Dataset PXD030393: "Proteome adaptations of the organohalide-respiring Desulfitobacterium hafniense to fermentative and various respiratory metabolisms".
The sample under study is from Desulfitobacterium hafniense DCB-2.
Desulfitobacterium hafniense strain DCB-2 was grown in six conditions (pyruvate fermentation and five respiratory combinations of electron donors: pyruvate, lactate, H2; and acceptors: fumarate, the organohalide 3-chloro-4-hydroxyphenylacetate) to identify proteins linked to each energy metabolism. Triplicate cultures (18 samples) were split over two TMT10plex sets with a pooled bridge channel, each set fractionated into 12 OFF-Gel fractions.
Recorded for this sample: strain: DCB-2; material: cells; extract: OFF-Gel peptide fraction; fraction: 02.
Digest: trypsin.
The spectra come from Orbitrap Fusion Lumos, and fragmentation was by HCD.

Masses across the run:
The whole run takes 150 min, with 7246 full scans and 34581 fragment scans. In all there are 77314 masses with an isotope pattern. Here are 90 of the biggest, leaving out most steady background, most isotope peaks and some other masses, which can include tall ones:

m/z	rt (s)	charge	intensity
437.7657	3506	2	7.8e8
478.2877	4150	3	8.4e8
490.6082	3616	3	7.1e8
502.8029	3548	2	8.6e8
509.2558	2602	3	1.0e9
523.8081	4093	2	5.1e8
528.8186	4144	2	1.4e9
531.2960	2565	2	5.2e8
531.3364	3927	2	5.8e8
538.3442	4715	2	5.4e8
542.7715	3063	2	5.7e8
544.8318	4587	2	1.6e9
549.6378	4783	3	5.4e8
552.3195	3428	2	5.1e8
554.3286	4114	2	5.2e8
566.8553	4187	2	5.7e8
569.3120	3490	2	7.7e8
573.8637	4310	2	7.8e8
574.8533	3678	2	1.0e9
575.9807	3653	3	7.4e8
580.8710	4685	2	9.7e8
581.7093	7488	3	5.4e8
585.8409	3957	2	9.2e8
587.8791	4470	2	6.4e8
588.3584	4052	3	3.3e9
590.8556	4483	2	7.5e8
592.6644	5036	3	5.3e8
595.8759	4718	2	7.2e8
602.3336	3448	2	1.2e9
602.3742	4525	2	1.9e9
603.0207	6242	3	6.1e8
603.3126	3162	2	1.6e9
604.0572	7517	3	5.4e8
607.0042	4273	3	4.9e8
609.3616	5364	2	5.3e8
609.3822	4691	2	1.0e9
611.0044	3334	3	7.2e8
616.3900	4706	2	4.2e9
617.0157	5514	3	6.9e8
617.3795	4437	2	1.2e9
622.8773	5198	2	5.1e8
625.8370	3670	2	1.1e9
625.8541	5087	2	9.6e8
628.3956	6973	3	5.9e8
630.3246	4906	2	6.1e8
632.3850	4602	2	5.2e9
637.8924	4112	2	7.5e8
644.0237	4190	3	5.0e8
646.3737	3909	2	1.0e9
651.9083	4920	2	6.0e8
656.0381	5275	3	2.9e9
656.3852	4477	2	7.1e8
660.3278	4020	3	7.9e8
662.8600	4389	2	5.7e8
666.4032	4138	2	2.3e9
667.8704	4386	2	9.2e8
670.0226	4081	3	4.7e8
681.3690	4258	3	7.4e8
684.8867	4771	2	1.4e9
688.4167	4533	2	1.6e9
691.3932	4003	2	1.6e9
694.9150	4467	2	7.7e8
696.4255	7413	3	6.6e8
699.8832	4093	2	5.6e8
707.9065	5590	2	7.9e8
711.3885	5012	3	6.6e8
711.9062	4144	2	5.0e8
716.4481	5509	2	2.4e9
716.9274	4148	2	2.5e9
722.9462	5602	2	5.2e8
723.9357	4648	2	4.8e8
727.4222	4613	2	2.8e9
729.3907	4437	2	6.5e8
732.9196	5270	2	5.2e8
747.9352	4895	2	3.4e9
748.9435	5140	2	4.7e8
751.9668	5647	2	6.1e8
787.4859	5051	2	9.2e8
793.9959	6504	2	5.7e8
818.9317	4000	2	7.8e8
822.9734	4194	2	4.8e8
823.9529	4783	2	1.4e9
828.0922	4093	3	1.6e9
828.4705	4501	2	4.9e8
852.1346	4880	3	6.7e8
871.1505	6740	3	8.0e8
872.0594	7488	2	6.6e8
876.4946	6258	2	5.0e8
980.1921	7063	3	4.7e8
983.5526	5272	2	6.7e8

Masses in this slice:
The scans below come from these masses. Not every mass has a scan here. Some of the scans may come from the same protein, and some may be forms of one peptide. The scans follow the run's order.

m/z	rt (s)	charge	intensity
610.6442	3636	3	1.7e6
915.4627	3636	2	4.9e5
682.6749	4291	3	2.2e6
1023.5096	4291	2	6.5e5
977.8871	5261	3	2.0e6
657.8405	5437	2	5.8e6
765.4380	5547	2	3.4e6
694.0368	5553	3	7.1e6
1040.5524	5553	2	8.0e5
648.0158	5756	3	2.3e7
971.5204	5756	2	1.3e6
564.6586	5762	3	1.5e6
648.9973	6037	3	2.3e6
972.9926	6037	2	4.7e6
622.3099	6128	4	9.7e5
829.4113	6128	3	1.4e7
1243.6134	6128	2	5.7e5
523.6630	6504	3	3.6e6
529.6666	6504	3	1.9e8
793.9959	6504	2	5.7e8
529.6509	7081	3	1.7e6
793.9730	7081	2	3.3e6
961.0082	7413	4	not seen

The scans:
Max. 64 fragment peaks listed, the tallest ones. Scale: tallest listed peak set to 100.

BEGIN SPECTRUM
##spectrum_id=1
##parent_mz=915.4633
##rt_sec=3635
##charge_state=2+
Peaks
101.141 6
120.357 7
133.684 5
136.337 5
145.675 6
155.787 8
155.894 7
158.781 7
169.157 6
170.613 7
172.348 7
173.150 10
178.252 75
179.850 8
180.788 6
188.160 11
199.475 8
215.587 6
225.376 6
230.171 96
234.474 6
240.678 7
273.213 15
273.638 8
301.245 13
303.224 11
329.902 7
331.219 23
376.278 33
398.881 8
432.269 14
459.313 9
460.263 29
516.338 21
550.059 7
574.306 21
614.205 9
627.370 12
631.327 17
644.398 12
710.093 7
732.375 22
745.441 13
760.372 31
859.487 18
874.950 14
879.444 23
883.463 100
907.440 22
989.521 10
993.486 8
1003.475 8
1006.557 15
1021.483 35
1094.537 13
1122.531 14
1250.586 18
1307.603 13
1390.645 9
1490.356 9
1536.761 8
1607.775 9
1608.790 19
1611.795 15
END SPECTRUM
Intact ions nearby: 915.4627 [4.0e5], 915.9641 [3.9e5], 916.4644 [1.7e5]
Putative peptide: [TMT6plex]-TENGEFNTQGM[Oxidation]K[TMT6plex]
How sure: firm, 99%
Peak labels: parent-CH4SO²⁺ = 883.463, tag ion = 230.171, b7 = 1021.483, y1 = 376.278, b5 = 760.372, b2 = 460.263, b1 = 331.219, a6 = 879.444, b6 = 907.440, a5 = 732.375, y3-CH4SO = 516.338, b3 = 574.306, y6-CH4SO = 859.487, b9 = 1250.586, b4 = 631.327, y7-CH4SO = 1006.557, a2 = 432.269, b8 = 1122.531, a8 = 1094.537, b10 = 1307.603, y5-CH4SO = 745.441, y4-CH4SO = 644.398, a1 = 303.224, b11-CH4SO = 1390.645, y2-CH4SO = 459.313, a7 = 993.486, b7-H2O = 1003.475

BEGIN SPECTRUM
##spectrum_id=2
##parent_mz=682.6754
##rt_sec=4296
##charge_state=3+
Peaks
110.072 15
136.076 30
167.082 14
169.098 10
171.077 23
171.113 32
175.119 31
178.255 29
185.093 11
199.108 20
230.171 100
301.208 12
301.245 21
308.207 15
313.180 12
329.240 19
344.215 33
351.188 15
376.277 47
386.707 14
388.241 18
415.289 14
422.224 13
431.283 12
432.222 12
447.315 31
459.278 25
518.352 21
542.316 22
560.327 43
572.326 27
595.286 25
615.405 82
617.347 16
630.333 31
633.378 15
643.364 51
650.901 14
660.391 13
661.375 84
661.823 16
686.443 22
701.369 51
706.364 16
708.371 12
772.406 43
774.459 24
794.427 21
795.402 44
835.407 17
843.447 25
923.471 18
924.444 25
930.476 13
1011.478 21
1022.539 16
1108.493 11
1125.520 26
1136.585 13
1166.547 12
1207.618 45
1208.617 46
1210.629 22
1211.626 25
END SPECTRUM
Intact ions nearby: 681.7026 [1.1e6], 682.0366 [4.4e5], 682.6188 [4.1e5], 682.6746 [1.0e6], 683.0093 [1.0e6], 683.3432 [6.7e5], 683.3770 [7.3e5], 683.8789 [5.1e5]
Putative peptide: [TMT6plex]-ASATTIM[Oxidation]NSESLYQER
How sure: firm, 99%
Peak labels: tag ion = 230.171, b5 = 661.375, b5-H2O = 643.364, y6 = 795.402, b4 = 560.327, y1 = 175.119, Imm-Y = 136.076, y9 = 1125.520, b3 = 459.278, y4 = 595.286, y7 = 924.444, b6 = 774.459, b4-H2O = 542.316, y8 = 1011.478, b2 = 388.241, a5 = 633.378, b1 = 301.208, y5 = 708.371, y3 = 432.222, a3 = 431.283, y9-NH3 = 1108.493

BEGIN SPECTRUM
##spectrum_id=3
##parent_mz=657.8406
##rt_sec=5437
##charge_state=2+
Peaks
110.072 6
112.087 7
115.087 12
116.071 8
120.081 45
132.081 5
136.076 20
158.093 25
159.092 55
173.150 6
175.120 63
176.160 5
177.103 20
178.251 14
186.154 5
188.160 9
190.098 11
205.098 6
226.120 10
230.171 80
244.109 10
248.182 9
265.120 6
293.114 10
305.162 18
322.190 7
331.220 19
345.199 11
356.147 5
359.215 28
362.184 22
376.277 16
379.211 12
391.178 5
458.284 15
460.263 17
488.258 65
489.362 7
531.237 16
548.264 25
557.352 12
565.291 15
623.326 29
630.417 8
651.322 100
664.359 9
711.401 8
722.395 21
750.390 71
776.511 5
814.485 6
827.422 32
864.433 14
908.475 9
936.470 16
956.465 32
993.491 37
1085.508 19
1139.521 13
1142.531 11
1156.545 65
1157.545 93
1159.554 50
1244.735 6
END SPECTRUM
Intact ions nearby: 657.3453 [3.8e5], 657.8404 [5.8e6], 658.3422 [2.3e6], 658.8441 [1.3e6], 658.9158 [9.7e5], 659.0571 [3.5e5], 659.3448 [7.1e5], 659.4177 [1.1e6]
Putative peptide: [TMT6plex]-EEYVWGFR
How sure: firm, 99%
Peak labels: b3 = 651.322, tag ion = 230.171, b4 = 750.390, b2 = 488.258, y1 = 175.120, Imm-W = 159.092, Imm-F = 120.081, b6 = 993.491, y6 = 827.422, y7 = 956.465, a3 = 623.326, b1 = 359.215, y4-NH3 = 548.264, y1-NH3 = 158.093, y3-NH3 = 362.184, a4 = 722.395, internal GF-CO = 177.103, Imm-Y = 136.076, a1 = 331.220, y2-NH3 = 305.162, a2 = 460.263, b5 = 936.470, y4 = 565.291, y3 = 379.211, internal WG = 244.109, internal EY = 293.114, y5 = 664.359, a5 = 908.475, Imm-R-NH3 = 112.087, y2 = 322.190, internal GF = 205.098, internal EY-CO = 265.120, internal WGF = 391.178

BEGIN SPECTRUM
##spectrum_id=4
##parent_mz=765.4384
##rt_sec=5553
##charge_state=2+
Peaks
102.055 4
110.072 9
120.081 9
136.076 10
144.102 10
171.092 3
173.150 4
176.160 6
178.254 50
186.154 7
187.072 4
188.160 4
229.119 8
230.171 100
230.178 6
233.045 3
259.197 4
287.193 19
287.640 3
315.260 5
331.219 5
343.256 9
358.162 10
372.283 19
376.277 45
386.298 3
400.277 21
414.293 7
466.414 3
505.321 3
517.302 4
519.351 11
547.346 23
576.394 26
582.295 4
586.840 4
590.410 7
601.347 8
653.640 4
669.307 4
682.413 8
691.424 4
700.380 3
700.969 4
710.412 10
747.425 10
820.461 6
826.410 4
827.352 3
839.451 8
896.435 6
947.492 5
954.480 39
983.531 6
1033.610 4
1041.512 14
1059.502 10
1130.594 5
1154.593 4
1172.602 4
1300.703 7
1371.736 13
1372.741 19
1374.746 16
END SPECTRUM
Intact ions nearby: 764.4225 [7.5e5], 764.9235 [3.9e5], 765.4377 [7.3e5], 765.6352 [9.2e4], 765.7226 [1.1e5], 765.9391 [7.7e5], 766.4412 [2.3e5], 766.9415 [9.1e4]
Putative peptide: [TMT6plex]-GLFYEDSIK[TMT6plex]
How sure: firm, 99%
Peak labels: tag ion = 230.171, y1 = 376.277, b6 = 954.480, y3 = 576.394, b3 = 547.346, b2 = 400.277, a2 = 372.283, b1 = 287.193, b7 = 1041.512, a3 = 519.351, b4 = 710.412, Imm-Y = 136.076, Imm-F = 120.081, b5 = 839.451, a4 = 682.413, y5 = 820.461, y6 = 983.531, y7 = 1130.594, y4 = 691.424, a1 = 259.197, Imm-E = 102.055, b8 = 1154.593

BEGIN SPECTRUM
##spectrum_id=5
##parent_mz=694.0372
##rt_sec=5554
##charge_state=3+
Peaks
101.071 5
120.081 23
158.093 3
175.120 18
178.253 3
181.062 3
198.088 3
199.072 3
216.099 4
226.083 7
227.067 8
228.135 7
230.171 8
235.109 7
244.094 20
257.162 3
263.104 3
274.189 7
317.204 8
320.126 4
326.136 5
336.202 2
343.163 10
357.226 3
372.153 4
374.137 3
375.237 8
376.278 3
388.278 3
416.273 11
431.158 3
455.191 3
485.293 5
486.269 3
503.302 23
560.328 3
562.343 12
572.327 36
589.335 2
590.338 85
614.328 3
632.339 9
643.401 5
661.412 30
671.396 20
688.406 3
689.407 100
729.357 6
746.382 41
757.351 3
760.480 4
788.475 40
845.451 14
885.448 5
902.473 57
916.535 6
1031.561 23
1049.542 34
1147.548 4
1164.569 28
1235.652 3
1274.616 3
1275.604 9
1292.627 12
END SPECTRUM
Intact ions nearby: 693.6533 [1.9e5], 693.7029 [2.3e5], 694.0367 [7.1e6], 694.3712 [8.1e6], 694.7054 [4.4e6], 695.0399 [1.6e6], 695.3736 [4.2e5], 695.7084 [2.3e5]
Putative peptide: [TMT6plex]-SVSSVVQDFGVNEQTVR
How sure: firm, 99%
Peak labels: b5 = 689.407, b4 = 590.338, y8 = 902.473, y6 = 746.382, b6 = 788.475, b4-H2O = 572.327, y9 = 1049.542, a5 = 661.412, y10 = 1164.569, b8 = 1031.561, b3 = 503.302, Imm-F = 120.081, b5-H2O = 671.396, internal QD = 244.094, y1 = 175.120, y7 = 845.451, a4 = 562.343, y11 = 1292.627, b2 = 416.273, internal VQD = 343.163, y5 = 632.339, y11-NH3 = 1275.604, tag ion = 230.171, b1 = 317.204, y3 = 375.237, internal DF-CO = 235.109, internal VQ = 228.135, y2 = 274.189, b7 = 916.535, y6-NH3 = 729.357, Imm-Q = 101.071, y8-NH3 = 885.448, b3-H2O = 485.293, a6 = 760.480, internal DFG = 320.126, y10-NH3 = 1147.548, internal QD-CO = 216.099, internal NEQ = 372.153, a2 = 388.278, b10 = 1235.652, internal DF = 263.104, y5-H2O = 614.328, y2-NH3 = 257.162, y1-NH3 = 158.093, y4-NH3 = 486.269, y11-H2O = 1274.616, y3-H2O = 357.226

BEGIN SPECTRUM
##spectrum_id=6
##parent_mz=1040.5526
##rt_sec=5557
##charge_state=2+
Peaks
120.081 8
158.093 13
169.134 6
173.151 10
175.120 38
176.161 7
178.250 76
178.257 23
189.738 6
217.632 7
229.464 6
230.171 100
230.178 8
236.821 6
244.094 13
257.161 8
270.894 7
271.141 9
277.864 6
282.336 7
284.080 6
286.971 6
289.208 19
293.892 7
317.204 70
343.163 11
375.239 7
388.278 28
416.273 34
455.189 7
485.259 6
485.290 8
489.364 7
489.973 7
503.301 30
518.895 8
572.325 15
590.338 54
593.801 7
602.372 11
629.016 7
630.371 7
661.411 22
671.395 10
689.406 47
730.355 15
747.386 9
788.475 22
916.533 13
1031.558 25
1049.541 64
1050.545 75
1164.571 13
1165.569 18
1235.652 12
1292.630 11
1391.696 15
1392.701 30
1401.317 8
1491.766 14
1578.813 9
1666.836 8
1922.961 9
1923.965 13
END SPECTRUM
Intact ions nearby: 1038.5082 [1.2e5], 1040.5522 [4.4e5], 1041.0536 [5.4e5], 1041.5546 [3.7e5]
The same neutral mass as scan 5, in a different charge state and at about the same time. Recurring here: that scan's b7, b8, b10, y1, y3, y9, y10 and y11.
Putative peptide: [TMT6plex]-SVSSVVQDFGVNEQTVR
How sure: firm, 99%
Peak labels: tag ion = 230.171, y9 isotope = 1050.545, b1 = 317.204, y9 = 1049.541, b4 = 590.338, b5 = 689.406, y1 = 175.120, b2 = 416.273, b3 = 503.301, a2 = 388.278, b8 = 1031.558, a5 = 661.411, b6 = 788.475, a1 = 289.208, y10 isotope = 1165.569, b4-H2O = 572.325, y12 = 1391.696, b7 = 916.533, internal QD = 244.094, y1-NH3 = 158.093, y10 = 1164.571, b10 = 1235.652, internal VQD = 343.163, y11 = 1292.630, b5-H2O = 671.395, internal GVN = 271.141, Imm-F = 120.081, b3-H2O = 485.290, y2-NH3 = 257.161, y3 = 375.239

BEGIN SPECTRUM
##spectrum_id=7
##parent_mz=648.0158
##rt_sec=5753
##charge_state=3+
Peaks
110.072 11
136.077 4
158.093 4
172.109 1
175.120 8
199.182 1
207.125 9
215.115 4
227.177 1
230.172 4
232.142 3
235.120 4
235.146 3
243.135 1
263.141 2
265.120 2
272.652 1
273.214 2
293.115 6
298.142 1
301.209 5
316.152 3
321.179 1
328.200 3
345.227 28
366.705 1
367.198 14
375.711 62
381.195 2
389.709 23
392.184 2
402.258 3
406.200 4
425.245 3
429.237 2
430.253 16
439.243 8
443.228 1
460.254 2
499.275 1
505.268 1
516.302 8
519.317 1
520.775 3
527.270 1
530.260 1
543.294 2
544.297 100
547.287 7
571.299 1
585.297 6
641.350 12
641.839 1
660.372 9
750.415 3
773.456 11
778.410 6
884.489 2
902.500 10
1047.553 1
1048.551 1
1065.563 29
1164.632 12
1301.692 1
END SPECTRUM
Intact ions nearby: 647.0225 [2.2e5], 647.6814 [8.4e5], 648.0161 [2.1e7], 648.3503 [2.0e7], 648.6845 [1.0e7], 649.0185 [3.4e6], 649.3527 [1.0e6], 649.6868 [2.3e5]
Putative peptide: [TMT6plex]-AENPHVYELLSDLGR
How sure: firm, 99%
Peak labels: b3 = 544.297, y9 = 1065.563, y3 = 345.227, b5²⁺ = 389.709, b2 = 430.253, y10 = 1164.632, b4 = 641.350, y7 = 773.456, Imm-H = 110.072, y8 = 902.500, internal PH-CO = 207.125, y6 = 660.372, y1 = 175.120, a3 = 516.302, b6²⁺ = 439.243, y5 = 547.287, internal YE = 293.115, b8²⁺ = 585.297, b5 = 778.410, b1 = 301.209, Imm-Y = 136.077, internal PH = 235.120, internal YEL = 406.200, y2-NH3 = 215.115, y1-NH3 = 158.093, tag ion = 230.172, b7²⁺ = 520.775, a5 = 750.415, internal LSD = 316.152, a2 = 402.258, y3-NH3 = 328.200, y2 = 232.142, internal VY-CO = 235.146, y4 = 460.254, internal VYE = 392.184, y8-H2O = 884.489, internal VY = 263.141, a1 = 273.214, internal YE-CO = 265.120, internal LLSD = 429.237, b5-NH3²⁺ = 381.195, y11 = 1301.692, y9-H2O isotope = 1048.551, b9²⁺ = 641.839, y9-H2O = 1047.553, y5-NH3 = 530.260, internal LSD-H2O = 298.142, internal LL-CO = 199.182, y4-NH3 = 443.228, internal EL = 243.135, internal LL = 227.177, b3-NH3 = 527.270, internal VYEL = 505.268

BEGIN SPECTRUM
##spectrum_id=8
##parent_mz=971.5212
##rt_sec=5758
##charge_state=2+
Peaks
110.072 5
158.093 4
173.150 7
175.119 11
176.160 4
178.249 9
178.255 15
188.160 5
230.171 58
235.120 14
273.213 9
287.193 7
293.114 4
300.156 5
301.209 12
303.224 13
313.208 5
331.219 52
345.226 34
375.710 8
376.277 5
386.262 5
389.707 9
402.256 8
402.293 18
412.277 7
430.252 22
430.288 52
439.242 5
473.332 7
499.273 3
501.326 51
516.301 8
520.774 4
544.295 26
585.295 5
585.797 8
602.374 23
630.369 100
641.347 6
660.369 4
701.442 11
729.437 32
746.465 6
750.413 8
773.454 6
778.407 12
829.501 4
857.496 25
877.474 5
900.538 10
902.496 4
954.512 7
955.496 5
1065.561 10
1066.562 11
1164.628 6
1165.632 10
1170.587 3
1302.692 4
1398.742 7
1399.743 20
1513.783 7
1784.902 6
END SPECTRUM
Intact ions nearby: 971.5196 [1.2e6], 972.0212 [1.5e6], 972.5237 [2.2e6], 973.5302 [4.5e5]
Same neutral mass as scan 7, in a different charge state and at about the same time. Shared peaks include that scan's b8²⁺, y1, y3, y6, y7, y8, y9 and y10.
Putative peptide: [TMT6plex]-AENPHVYELLSDLGR
How sure: firm, 99%
Peak labels: tag ion = 230.171, y3 = 345.226, b3 = 544.295, b2 = 430.252, b1 = 301.209, b5 = 778.407, y1 = 175.119, y9 isotope = 1066.562, y9 = 1065.561, a1 = 273.213, a2 = 402.256, a3 = 516.301, a5 = 750.413, y12 = 1398.742, y10 = 1164.628, b4 = 641.347, y7 = 773.454, b8²⁺ = 585.295, b6 = 877.474, Imm-H = 110.072, y1-NH3 = 158.093, y8 = 902.496, b7²⁺ = 520.774, y6 = 660.369

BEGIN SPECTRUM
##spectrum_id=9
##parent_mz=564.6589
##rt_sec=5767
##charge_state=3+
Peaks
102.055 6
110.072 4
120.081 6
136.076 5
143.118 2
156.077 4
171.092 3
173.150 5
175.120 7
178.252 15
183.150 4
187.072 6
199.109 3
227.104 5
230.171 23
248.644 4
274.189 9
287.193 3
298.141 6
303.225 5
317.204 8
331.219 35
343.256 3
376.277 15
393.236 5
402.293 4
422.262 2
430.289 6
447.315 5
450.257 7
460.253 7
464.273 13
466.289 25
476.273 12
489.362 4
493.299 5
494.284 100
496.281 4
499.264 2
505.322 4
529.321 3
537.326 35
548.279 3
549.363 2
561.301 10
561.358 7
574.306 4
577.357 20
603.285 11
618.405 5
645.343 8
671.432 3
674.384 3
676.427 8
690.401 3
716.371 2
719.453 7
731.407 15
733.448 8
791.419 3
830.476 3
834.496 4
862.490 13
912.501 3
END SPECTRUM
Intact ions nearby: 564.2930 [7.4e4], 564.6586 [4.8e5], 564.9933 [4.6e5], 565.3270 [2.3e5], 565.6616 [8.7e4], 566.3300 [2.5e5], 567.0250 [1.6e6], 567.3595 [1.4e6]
Putative peptide: [TMT6plex]-YALVGEVGLTGEVR
How sure: firm, 99%
Peak labels: tag ion = 230.171, b3 = 577.357, y7 = 731.407, b6 = 862.490, b2 = 464.273, y5 = 561.301, y2 = 274.189, b4 = 676.427, b5 = 733.448, y4 = 460.253, y1 = 175.120, Imm-E = 102.055, Imm-Y = 136.076, b1 = 393.236, a6 = 834.496, y8 = 830.476, y6 = 674.384, a3 = 549.363

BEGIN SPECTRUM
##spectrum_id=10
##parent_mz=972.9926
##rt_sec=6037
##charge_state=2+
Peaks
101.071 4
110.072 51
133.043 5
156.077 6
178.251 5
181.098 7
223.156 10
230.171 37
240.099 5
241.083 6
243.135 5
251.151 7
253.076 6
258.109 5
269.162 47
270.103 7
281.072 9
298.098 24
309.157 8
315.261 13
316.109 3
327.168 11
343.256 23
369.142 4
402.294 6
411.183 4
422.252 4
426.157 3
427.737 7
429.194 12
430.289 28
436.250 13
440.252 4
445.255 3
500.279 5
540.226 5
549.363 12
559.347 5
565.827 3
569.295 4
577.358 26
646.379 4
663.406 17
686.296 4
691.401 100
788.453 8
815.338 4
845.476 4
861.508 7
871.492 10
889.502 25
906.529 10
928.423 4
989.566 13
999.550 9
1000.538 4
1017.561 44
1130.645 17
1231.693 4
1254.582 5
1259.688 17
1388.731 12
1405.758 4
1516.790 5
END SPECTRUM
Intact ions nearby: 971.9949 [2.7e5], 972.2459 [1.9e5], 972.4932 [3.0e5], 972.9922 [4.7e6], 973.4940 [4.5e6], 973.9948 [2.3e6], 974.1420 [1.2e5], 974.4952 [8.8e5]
Putative peptide: [TMT6plex]-LSFNPTQLEEQC[Carbamidomethyl]HI
How sure: firm, 99%
Peak labels: b4 = 691.401, Imm-H = 110.072, y2 = 269.162, b7 = 1017.561, tag ion = 230.171, b2 = 430.289, b3 = 577.358, b6 = 889.502, internal C[Carbamidomethyl]H = 298.098, b1 = 343.256, b8 = 1130.645, a4 = 663.406, b9 = 1259.688, a1 = 315.261, a7 = 989.566, a3 = 549.363, y3 = 429.194, b10 = 1388.731, internal PTQ = 327.168, b6-H2O = 871.492, b7-H2O = 999.550, internal PTQ-H2O = 309.157, b5 = 788.453, internal C[Carbamidomethyl]H-CO = 270.103, y2-H2O = 251.151, a6 = 861.508, a2 = 402.294, internal LE = 243.135, y4-NH3 = 540.226, internal EQ-H2O = 240.099, y10 = 1254.582, internal EQ = 258.109, b3-H2O = 559.347, b11 = 1516.790, Imm-C(cam) = 133.043, Imm-Q = 101.071, y5 = 686.296, internal PTQL = 440.252, internal PTQLE = 569.295, b7-NH3 = 1000.538, y6 = 815.338, y7 = 928.423, y3-H2O = 411.183, a9 = 1231.693, internal QC[Carbamidomethyl]H = 426.157

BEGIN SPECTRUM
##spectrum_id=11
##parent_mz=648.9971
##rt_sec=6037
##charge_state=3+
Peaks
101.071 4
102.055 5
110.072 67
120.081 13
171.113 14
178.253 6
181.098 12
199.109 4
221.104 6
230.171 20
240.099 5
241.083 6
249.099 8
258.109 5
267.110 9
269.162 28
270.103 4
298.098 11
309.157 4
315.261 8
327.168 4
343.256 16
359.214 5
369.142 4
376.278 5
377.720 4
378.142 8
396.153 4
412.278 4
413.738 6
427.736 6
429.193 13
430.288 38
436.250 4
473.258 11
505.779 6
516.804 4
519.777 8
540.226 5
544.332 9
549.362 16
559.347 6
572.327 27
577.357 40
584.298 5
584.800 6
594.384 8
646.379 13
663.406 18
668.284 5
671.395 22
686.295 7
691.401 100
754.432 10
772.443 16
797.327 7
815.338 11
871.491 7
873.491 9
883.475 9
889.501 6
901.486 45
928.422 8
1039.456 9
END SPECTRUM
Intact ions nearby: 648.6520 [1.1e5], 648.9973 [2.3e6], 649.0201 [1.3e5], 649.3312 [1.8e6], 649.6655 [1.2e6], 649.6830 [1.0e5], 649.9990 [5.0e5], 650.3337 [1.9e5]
Same neutral mass as scan 10, in a different charge state and at about the same time. The peaks in common include scan 10's b3, b4, b6, y2, y3, y5, y6 and y7.
Putative peptide: [TMT6plex]-LSFNPTQLEEQC[Carbamidomethyl]HI
How sure: firm, 99%
Peak labels: b4 = 691.401, Imm-H = 110.072, b3 = 577.357, b2 = 430.288, y2 = 269.162, tag ion = 230.171, a4 = 663.406, b1 = 343.256, a3 = 549.362, internal PT-CO = 171.113, Imm-F = 120.081, y3 = 429.193, internal PT-H2O = 181.098, y6 = 815.338, internal C[Carbamidomethyl]H = 298.098, y8-NH3 = 1039.456, y7 = 928.422, a1 = 315.261, y5 = 686.295, y6-H2O = 797.327, b6-H2O = 871.491, b3-H2O = 559.347, b6 = 889.501, Imm-E = 102.055, internal EQ-H2O = 240.099, internal EQ = 258.109, y4-NH3 = 540.226, y5-H2O = 668.284, internal PTQ = 327.168, b2-H2O = 412.278, internal PT = 199.109, Imm-Q = 101.071, internal PTQ-H2O = 309.157, internal C[Carbamidomethyl]H-CO = 270.103

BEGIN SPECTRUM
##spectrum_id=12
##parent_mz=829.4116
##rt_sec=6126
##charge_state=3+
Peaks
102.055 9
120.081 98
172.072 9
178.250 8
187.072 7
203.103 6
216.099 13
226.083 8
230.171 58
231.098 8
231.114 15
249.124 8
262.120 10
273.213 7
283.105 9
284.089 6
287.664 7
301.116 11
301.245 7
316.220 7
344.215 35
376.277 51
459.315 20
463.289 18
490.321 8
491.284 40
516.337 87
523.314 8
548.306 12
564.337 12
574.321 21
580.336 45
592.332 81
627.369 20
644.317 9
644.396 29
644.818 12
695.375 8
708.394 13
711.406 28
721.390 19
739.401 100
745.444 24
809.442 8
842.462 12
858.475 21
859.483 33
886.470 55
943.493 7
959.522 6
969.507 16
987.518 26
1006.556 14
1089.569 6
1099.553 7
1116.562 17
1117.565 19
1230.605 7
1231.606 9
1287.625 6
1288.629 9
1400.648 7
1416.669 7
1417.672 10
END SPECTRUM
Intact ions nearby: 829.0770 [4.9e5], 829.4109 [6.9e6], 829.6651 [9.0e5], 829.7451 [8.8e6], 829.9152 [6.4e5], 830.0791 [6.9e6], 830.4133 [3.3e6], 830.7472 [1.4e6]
Compared with scan 1, this peptide measures about 656.30 Da heavier. Shared peaks include that scan's y1. Moved by the same mass: scan 1's b1 to 987.518 (b6 here), b2 to 1116.562 (b7 here), b3 to 1230.605 (b8 here), b4 to 1287.625 (b9 here), b5 to 1416.669 (b10 here).
Putative peptide: [TMT6plex]-NFTFFTENGEFNTQGM[Oxidation]K[TMT6plex]
How sure: firm, 99%
Peak labels: b4 = 739.401, Imm-F = 120.081, y3-CH4SO = 516.337, b3 = 592.332, tag ion = 230.171, b5 = 886.470, y1 = 376.277, y3 = 580.336, b2 = 491.284, b1 = 344.215, y6-CH4SO = 859.483, y4-CH4SO = 644.396, a4 = 711.406, b6 = 987.518, y5-CH4SO = 745.444, a5 = 858.475, b3-H2O = 574.321, y2-CH4SO = 459.315, b7 isotope = 1117.565, b4-H2O = 721.390, a2 = 463.289, b7 = 1116.562, b6-H2O = 969.507, internal FT-H2O = 231.114, y7-CH4SO = 1006.556, internal NT = 216.099, y4 = 708.394, a3 = 564.337, internal ENG = 301.116, b10 isotope = 1417.672, internal FN = 262.120, internal NG = 172.072, b8 isotope = 1231.606, Imm-E = 102.055, internal ENG-H2O = 283.105, y2 = 523.314, internal FT = 249.124, internal TE = 231.098, y5 = 809.442, b8 = 1230.605, a1 = 316.220, internal GE = 187.072, b10 = 1416.669, internal TE-CO = 203.103, a6 = 959.522, b9 = 1287.625

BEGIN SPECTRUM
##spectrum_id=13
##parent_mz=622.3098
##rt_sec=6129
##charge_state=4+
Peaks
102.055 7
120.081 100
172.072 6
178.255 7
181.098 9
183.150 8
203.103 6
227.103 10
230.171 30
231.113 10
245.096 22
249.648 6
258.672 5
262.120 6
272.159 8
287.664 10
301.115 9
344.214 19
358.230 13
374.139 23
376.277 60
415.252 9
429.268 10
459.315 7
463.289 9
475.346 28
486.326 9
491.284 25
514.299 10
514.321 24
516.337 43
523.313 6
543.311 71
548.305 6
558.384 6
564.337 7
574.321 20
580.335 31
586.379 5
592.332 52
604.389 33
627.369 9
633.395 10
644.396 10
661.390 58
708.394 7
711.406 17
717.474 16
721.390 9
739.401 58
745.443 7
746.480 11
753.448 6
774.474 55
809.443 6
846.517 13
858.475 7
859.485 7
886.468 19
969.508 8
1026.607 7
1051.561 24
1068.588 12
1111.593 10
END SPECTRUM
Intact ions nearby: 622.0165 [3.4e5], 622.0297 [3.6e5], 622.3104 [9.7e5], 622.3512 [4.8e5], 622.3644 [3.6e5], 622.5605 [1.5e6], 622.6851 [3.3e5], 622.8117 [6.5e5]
Same neutral mass as scan 12, at another charge and at about the same time. The peaks in common include scan 12's b3, b4, b5, y1, y2, y3, y4 and y5.
Putative peptide: [TMT6plex]-NFTFFTENGEFNTQGM[Oxidation]K[TMT6plex]
How sure: firm, 99%
Peak labels: Imm-F = 120.081, y1 = 376.277, b4 = 739.401, b3 = 592.332, y3-CH4SO = 516.337, y3 = 580.335, tag ion = 230.171, b2 = 491.284, b3-H2O = 574.321, b1 = 344.214, b5 = 886.468, a4 = 711.406, y4-CH4SO = 644.396, a2 = 463.289, b4-H2O = 721.390, internal ENG = 301.115, b6-H2O = 969.508, y2-CH4SO = 459.315, a3 = 564.337, y6-CH4SO = 859.485, a5 = 858.475, y5-CH4SO = 745.443, Imm-E = 102.055, y4 = 708.394, y2 = 523.313, y5 = 809.443

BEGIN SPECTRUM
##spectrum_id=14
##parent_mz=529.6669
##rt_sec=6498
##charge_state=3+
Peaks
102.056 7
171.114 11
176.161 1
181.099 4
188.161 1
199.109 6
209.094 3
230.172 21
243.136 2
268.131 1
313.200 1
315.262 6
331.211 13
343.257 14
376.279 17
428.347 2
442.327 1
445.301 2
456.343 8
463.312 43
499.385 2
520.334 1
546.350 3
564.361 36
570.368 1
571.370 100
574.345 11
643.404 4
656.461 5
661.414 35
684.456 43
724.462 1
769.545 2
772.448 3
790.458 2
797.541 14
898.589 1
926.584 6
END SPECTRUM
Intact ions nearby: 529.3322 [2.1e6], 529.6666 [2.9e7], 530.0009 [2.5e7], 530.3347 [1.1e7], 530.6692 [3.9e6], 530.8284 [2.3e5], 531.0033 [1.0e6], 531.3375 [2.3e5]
Putative peptide: [TMT6plex]-LIDILEPTSK[TMT6plex]
How sure: firm, 99%
Peak labels: b3 = 571.370, b4 = 684.456, y2 = 463.312, y3 = 564.361, y4 = 661.414, tag ion = 230.172, y1 = 376.279, b1 = 343.257, b5 = 797.541, y4²⁺ = 331.211, internal PT-CO = 171.114, b2 = 456.343, Imm-E = 102.056, internal PT = 199.109, b6 = 926.584, a1 = 315.262, a4 = 656.461, internal PT-H2O = 181.099, y4-H2O = 643.404, y5-H2O = 772.448, y3-H2O = 546.350, internal LE = 243.136, a5 = 769.545, y5 = 790.458, y2-H2O = 445.301, a2 = 428.347, a6 = 898.589

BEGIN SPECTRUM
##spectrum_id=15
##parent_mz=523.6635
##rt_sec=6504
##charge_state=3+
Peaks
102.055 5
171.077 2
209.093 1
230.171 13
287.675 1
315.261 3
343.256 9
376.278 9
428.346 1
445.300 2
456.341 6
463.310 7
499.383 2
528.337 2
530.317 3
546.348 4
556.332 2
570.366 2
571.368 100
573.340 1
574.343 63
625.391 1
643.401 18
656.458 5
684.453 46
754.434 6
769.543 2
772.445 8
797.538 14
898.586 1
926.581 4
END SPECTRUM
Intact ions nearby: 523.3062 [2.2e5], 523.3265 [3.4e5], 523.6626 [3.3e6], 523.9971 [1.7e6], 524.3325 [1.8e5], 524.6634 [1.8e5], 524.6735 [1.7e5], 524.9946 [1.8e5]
Compared with scan 14, this peptide measures about 18.01 Da lighter. Shared peaks include that scan's b1, b2, b3, b4, b5, b6, y1 and y2. Shifted by that mass: scan 14's y3 to 546.348, y4 to 643.401, y5 to 772.445.
Putative peptide: [TMT6plex]-LIDILEPT[Dehydrated]SK[TMT6plex]
How sure: good, 85%
Close rivals: [TMT6plex]-LIDILEPTS[Dehydrated]K[TMT6plex], speculative, 5%
The doubt is over which residue is modified.
Peak labels (best match): b3 = 571.368, b4 = 684.453, y4 = 643.401, b5 = 797.538, tag ion = 230.171, y1 = 376.278, b1 = 343.256, y5 = 772.445, y2 = 463.310, b2 = 456.341, y5-H2O = 754.434, a4 = 656.458, Imm-E = 102.055, b6 = 926.581, y3 = 546.348, a1 = 315.261, y3-H2O = 528.337, a5 = 769.543, y2-H2O = 445.300, internal T[Dehydrated]S = 171.077, a2 = 428.346, y4-H2O = 625.391, a6 = 898.586

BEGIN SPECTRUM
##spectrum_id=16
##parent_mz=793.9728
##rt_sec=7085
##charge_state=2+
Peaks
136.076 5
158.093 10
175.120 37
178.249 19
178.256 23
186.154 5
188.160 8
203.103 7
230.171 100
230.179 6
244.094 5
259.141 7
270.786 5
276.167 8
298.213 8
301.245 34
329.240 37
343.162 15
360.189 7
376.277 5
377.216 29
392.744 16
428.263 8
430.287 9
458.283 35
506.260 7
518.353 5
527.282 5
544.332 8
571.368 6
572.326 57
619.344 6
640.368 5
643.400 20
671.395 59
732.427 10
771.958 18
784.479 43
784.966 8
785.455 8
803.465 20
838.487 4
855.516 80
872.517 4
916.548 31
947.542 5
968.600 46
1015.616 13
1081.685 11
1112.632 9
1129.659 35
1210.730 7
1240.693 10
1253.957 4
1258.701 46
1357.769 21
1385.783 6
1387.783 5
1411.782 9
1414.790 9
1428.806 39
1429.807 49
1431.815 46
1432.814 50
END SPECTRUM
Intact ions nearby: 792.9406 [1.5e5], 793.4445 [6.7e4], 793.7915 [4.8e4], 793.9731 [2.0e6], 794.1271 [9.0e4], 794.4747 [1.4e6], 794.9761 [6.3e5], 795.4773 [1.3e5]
Putative peptide: [TMT6plex]-VENVIALIETTR
How sure: firm, 99%
Peak labels: tag ion = 230.171, b6 = 855.516, b4 = 671.395, b3 = 572.326, b7 = 968.600, y11 = 1258.701, b5 = 784.479, y1 = 175.120, b1 = 329.240, b2 = 458.283, y10 = 1129.659, a1 = 301.245, y8 = 916.548, y3 = 377.216, y7 = 803.465, a4 = 643.400, internal ENV = 343.162, y9 = 1015.616, b8 = 1081.685, y6 = 732.427, y11-H2O = 1240.693, y1-NH3 = 158.093, a2 = 430.287, y10-NH3 = 1112.632, internal IAL = 298.213, a3 = 544.332, parent-NH3²⁺ = 785.455, y2 = 276.167, parent-H2O²⁺ = 784.966, internal TT = 203.103, y2-NH3 = 259.141, y4 = 506.260, y3-NH3 = 360.189, b9 = 1210.730, y5 = 619.344, internal EN = 244.094, b6-NH3 = 838.487

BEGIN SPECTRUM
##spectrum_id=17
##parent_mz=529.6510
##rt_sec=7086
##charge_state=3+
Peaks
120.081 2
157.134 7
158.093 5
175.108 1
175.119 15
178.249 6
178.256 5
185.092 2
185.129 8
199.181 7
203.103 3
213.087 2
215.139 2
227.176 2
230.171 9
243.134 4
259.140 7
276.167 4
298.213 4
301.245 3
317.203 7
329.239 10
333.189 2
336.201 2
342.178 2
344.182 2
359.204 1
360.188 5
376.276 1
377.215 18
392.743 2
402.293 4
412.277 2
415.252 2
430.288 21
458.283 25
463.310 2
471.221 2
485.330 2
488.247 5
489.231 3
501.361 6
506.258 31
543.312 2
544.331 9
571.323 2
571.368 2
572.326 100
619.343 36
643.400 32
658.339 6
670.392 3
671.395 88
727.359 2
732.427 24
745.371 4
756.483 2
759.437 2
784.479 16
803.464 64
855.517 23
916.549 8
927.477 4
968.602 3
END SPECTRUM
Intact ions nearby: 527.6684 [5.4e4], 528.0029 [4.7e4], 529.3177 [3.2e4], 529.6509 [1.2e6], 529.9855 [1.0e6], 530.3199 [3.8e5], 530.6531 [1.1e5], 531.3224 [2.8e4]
Same neutral mass as scan 16, in a different charge state and at about the same time. Recurring here: that scan's y1, y2, y3, y4, y5, y6, y7 and y8.
Putative peptide: [TMT6plex]-VENVIALIETTR
How sure: firm, 99%
Peak labels: b3 = 572.326, b4 = 671.395, y7 = 803.464, y5 = 619.343, a4 = 643.400, y4 = 506.258, b2 = 458.283, y6 = 732.427, b6 = 855.517, a2 = 430.288, y3 = 377.215, b5 = 784.479, y1 = 175.119, b1 = 329.239, tag ion = 230.171, a3 = 544.331, y8 = 916.549, internal IA = 185.129, internal LI-CO = 199.181, y2-NH3 = 259.140, internal IA-CO = 157.134, y4-H2O = 488.247, y3-NH3 = 360.188, y1-NH3 = 158.093, internal IE = 243.134, internal IAL = 298.213, y2 = 276.167, a1 = 301.245, b7 = 968.602, internal TT = 203.103, y4-NH3 = 489.231, internal IE-CO = 215.139, internal LI = 227.176, internal IET = 344.182, internal TT-H2O = 185.092, a5 = 756.483, internal TT-CO = 175.108, y3-H2O = 359.204

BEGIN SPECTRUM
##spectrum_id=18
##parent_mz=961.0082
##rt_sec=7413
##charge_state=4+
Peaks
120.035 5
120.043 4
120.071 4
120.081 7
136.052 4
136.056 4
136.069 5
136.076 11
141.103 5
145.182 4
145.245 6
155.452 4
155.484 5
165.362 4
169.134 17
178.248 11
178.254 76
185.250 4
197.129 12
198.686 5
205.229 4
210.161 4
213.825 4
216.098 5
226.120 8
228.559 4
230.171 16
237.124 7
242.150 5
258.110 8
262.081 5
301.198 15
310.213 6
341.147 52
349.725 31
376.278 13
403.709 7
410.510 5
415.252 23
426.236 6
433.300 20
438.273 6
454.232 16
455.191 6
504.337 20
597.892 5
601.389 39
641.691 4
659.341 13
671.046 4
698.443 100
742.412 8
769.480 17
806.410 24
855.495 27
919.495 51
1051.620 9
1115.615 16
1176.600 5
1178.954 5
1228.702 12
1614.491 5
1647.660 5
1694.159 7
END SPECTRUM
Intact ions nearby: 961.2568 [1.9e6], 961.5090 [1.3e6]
Putative peptide: [TMT6plex]-GQPM[Oxidation]FLPVIQETLSQYNPQDIYTYAPPAGK[TMT6plex]
How sure: good, 90%
Peak labels: y5 = 698.443, internal PQD = 341.147, b6 = 919.495, y4 = 601.389, y5²⁺ = 349.725, b6-CH4SO = 855.495, b5 = 806.410, b2 = 415.252, y2 = 433.300, y3 = 504.337, y6 = 769.480, internal PV-CO = 169.134, b8 = 1115.615, tag ion = 230.171, internal PQDI = 454.232, y4²⁺ = 301.198, y1 = 376.278, b4 = 659.341, internal PV = 197.129, b9 = 1228.702, Imm-Y = 136.076, b8-CH4SO = 1051.620, b5-CH4SO = 742.412, internal QE = 258.110, internal QP = 226.120, Imm-F = 120.081, internal NPQD = 455.191, internal PVIQ = 438.273, internal LPV = 310.213, internal IQ = 242.150, internal SQ = 216.098

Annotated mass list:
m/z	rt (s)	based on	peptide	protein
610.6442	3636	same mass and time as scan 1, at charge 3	[TMT6plex]-TENGEFNTQGM[Oxidation]K[TMT6plex]	Aminotransferase class I and II (B8FYP8)
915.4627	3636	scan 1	[TMT6plex]-TENGEFNTQGM[Oxidation]K[TMT6plex]	Aminotransferase class I and II (B8FYP8)
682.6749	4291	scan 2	[TMT6plex]-ASATTIM[Oxidation]NSESLYQER	Uroporphyrinogen decarboxylase (URO-D) domain-containing protein (B8FYN2)
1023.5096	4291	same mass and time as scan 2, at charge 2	[TMT6plex]-ASATTIM[Oxidation]NSESLYQER	Uroporphyrinogen decarboxylase (URO-D) domain-containing protein (B8FYN2)
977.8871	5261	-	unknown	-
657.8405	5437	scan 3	[TMT6plex]-EEYVWGFR	Aminotransferase class I and II (B8FYP8)
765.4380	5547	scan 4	[TMT6plex]-GLFYEDSIK[TMT6plex]	Aminotransferase class I and II (B8FYP8)
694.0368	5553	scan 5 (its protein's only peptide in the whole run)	[TMT6plex]-SVSSVVQDFGVNEQTVR	Transposase IS3/IS911 family protein (B8FYC8) (rests on one peptide)
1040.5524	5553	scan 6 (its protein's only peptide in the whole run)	[TMT6plex]-SVSSVVQDFGVNEQTVR	Transposase IS3/IS911 family protein (B8FYC8) (rests on one peptide)
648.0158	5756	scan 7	[TMT6plex]-AENPHVYELLSDLGR	Aminotransferase class I and II (B8FYP8)
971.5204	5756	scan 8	[TMT6plex]-AENPHVYELLSDLGR	Aminotransferase class I and II (B8FYP8)
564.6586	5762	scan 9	[TMT6plex]-YALVGEVGLTGEVR	radA
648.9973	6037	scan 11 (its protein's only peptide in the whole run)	[TMT6plex]-LSFNPTQLEEQC[Carbamidomethyl]HI	LGB of Bos taurus, a contaminant (rests on one peptide)
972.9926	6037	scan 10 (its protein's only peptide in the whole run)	[TMT6plex]-LSFNPTQLEEQC[Carbamidomethyl]HI	LGB of Bos taurus, a contaminant (rests on one peptide)
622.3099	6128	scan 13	[TMT6plex]-NFTFFTENGEFNTQGM[Oxidation]K[TMT6plex]	Aminotransferase class I and II (B8FYP8)
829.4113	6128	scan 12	[TMT6plex]-NFTFFTENGEFNTQGM[Oxidation]K[TMT6plex]	Aminotransferase class I and II (B8FYP8)
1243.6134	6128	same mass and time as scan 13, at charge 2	[TMT6plex]-NFTFFTENGEFNTQGM[Oxidation]K[TMT6plex]	Aminotransferase class I and II (B8FYP8)
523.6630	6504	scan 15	[TMT6plex]-LIDILEPT[Dehydrated]SK[TMT6plex] (site uncertain)	rpsJ
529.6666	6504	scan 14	[TMT6plex]-LIDILEPTSK[TMT6plex]	rpsJ
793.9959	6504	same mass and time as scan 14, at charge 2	[TMT6plex]-LIDILEPTSK[TMT6plex]	rpsJ
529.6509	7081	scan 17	[TMT6plex]-VENVIALIETTR	Uroporphyrinogen decarboxylase (URO-D) domain-containing protein (B8FYN2)
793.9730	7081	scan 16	[TMT6plex]-VENVIALIETTR	Uroporphyrinogen decarboxylase (URO-D) domain-containing protein (B8FYN2)
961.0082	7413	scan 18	[TMT6plex]-GQPM[Oxidation]FLPVIQETLSQYNPQDIYTYAPPAGK[TMT6plex]	Aminotransferase class I and II (B8FYP8)

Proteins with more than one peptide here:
- Scans 1, 3, 4, 7, 8, 12, 13 and 18: 6 peptides of Aminotransferase class I and II (Dhaf_2948, B8FYP8). These scans cover residues 14-28, 61-90, 164-180, 239-247 and 272-279 of its 429 residues.
- Scans 2, 16 and 17: 2 peptides of Uroporphyrinogen decarboxylase (URO-D) domain-containing protein (Dhaf_2932, B8FYN2). These scans cover residues 2-17 and 380-391 of its 397 residues.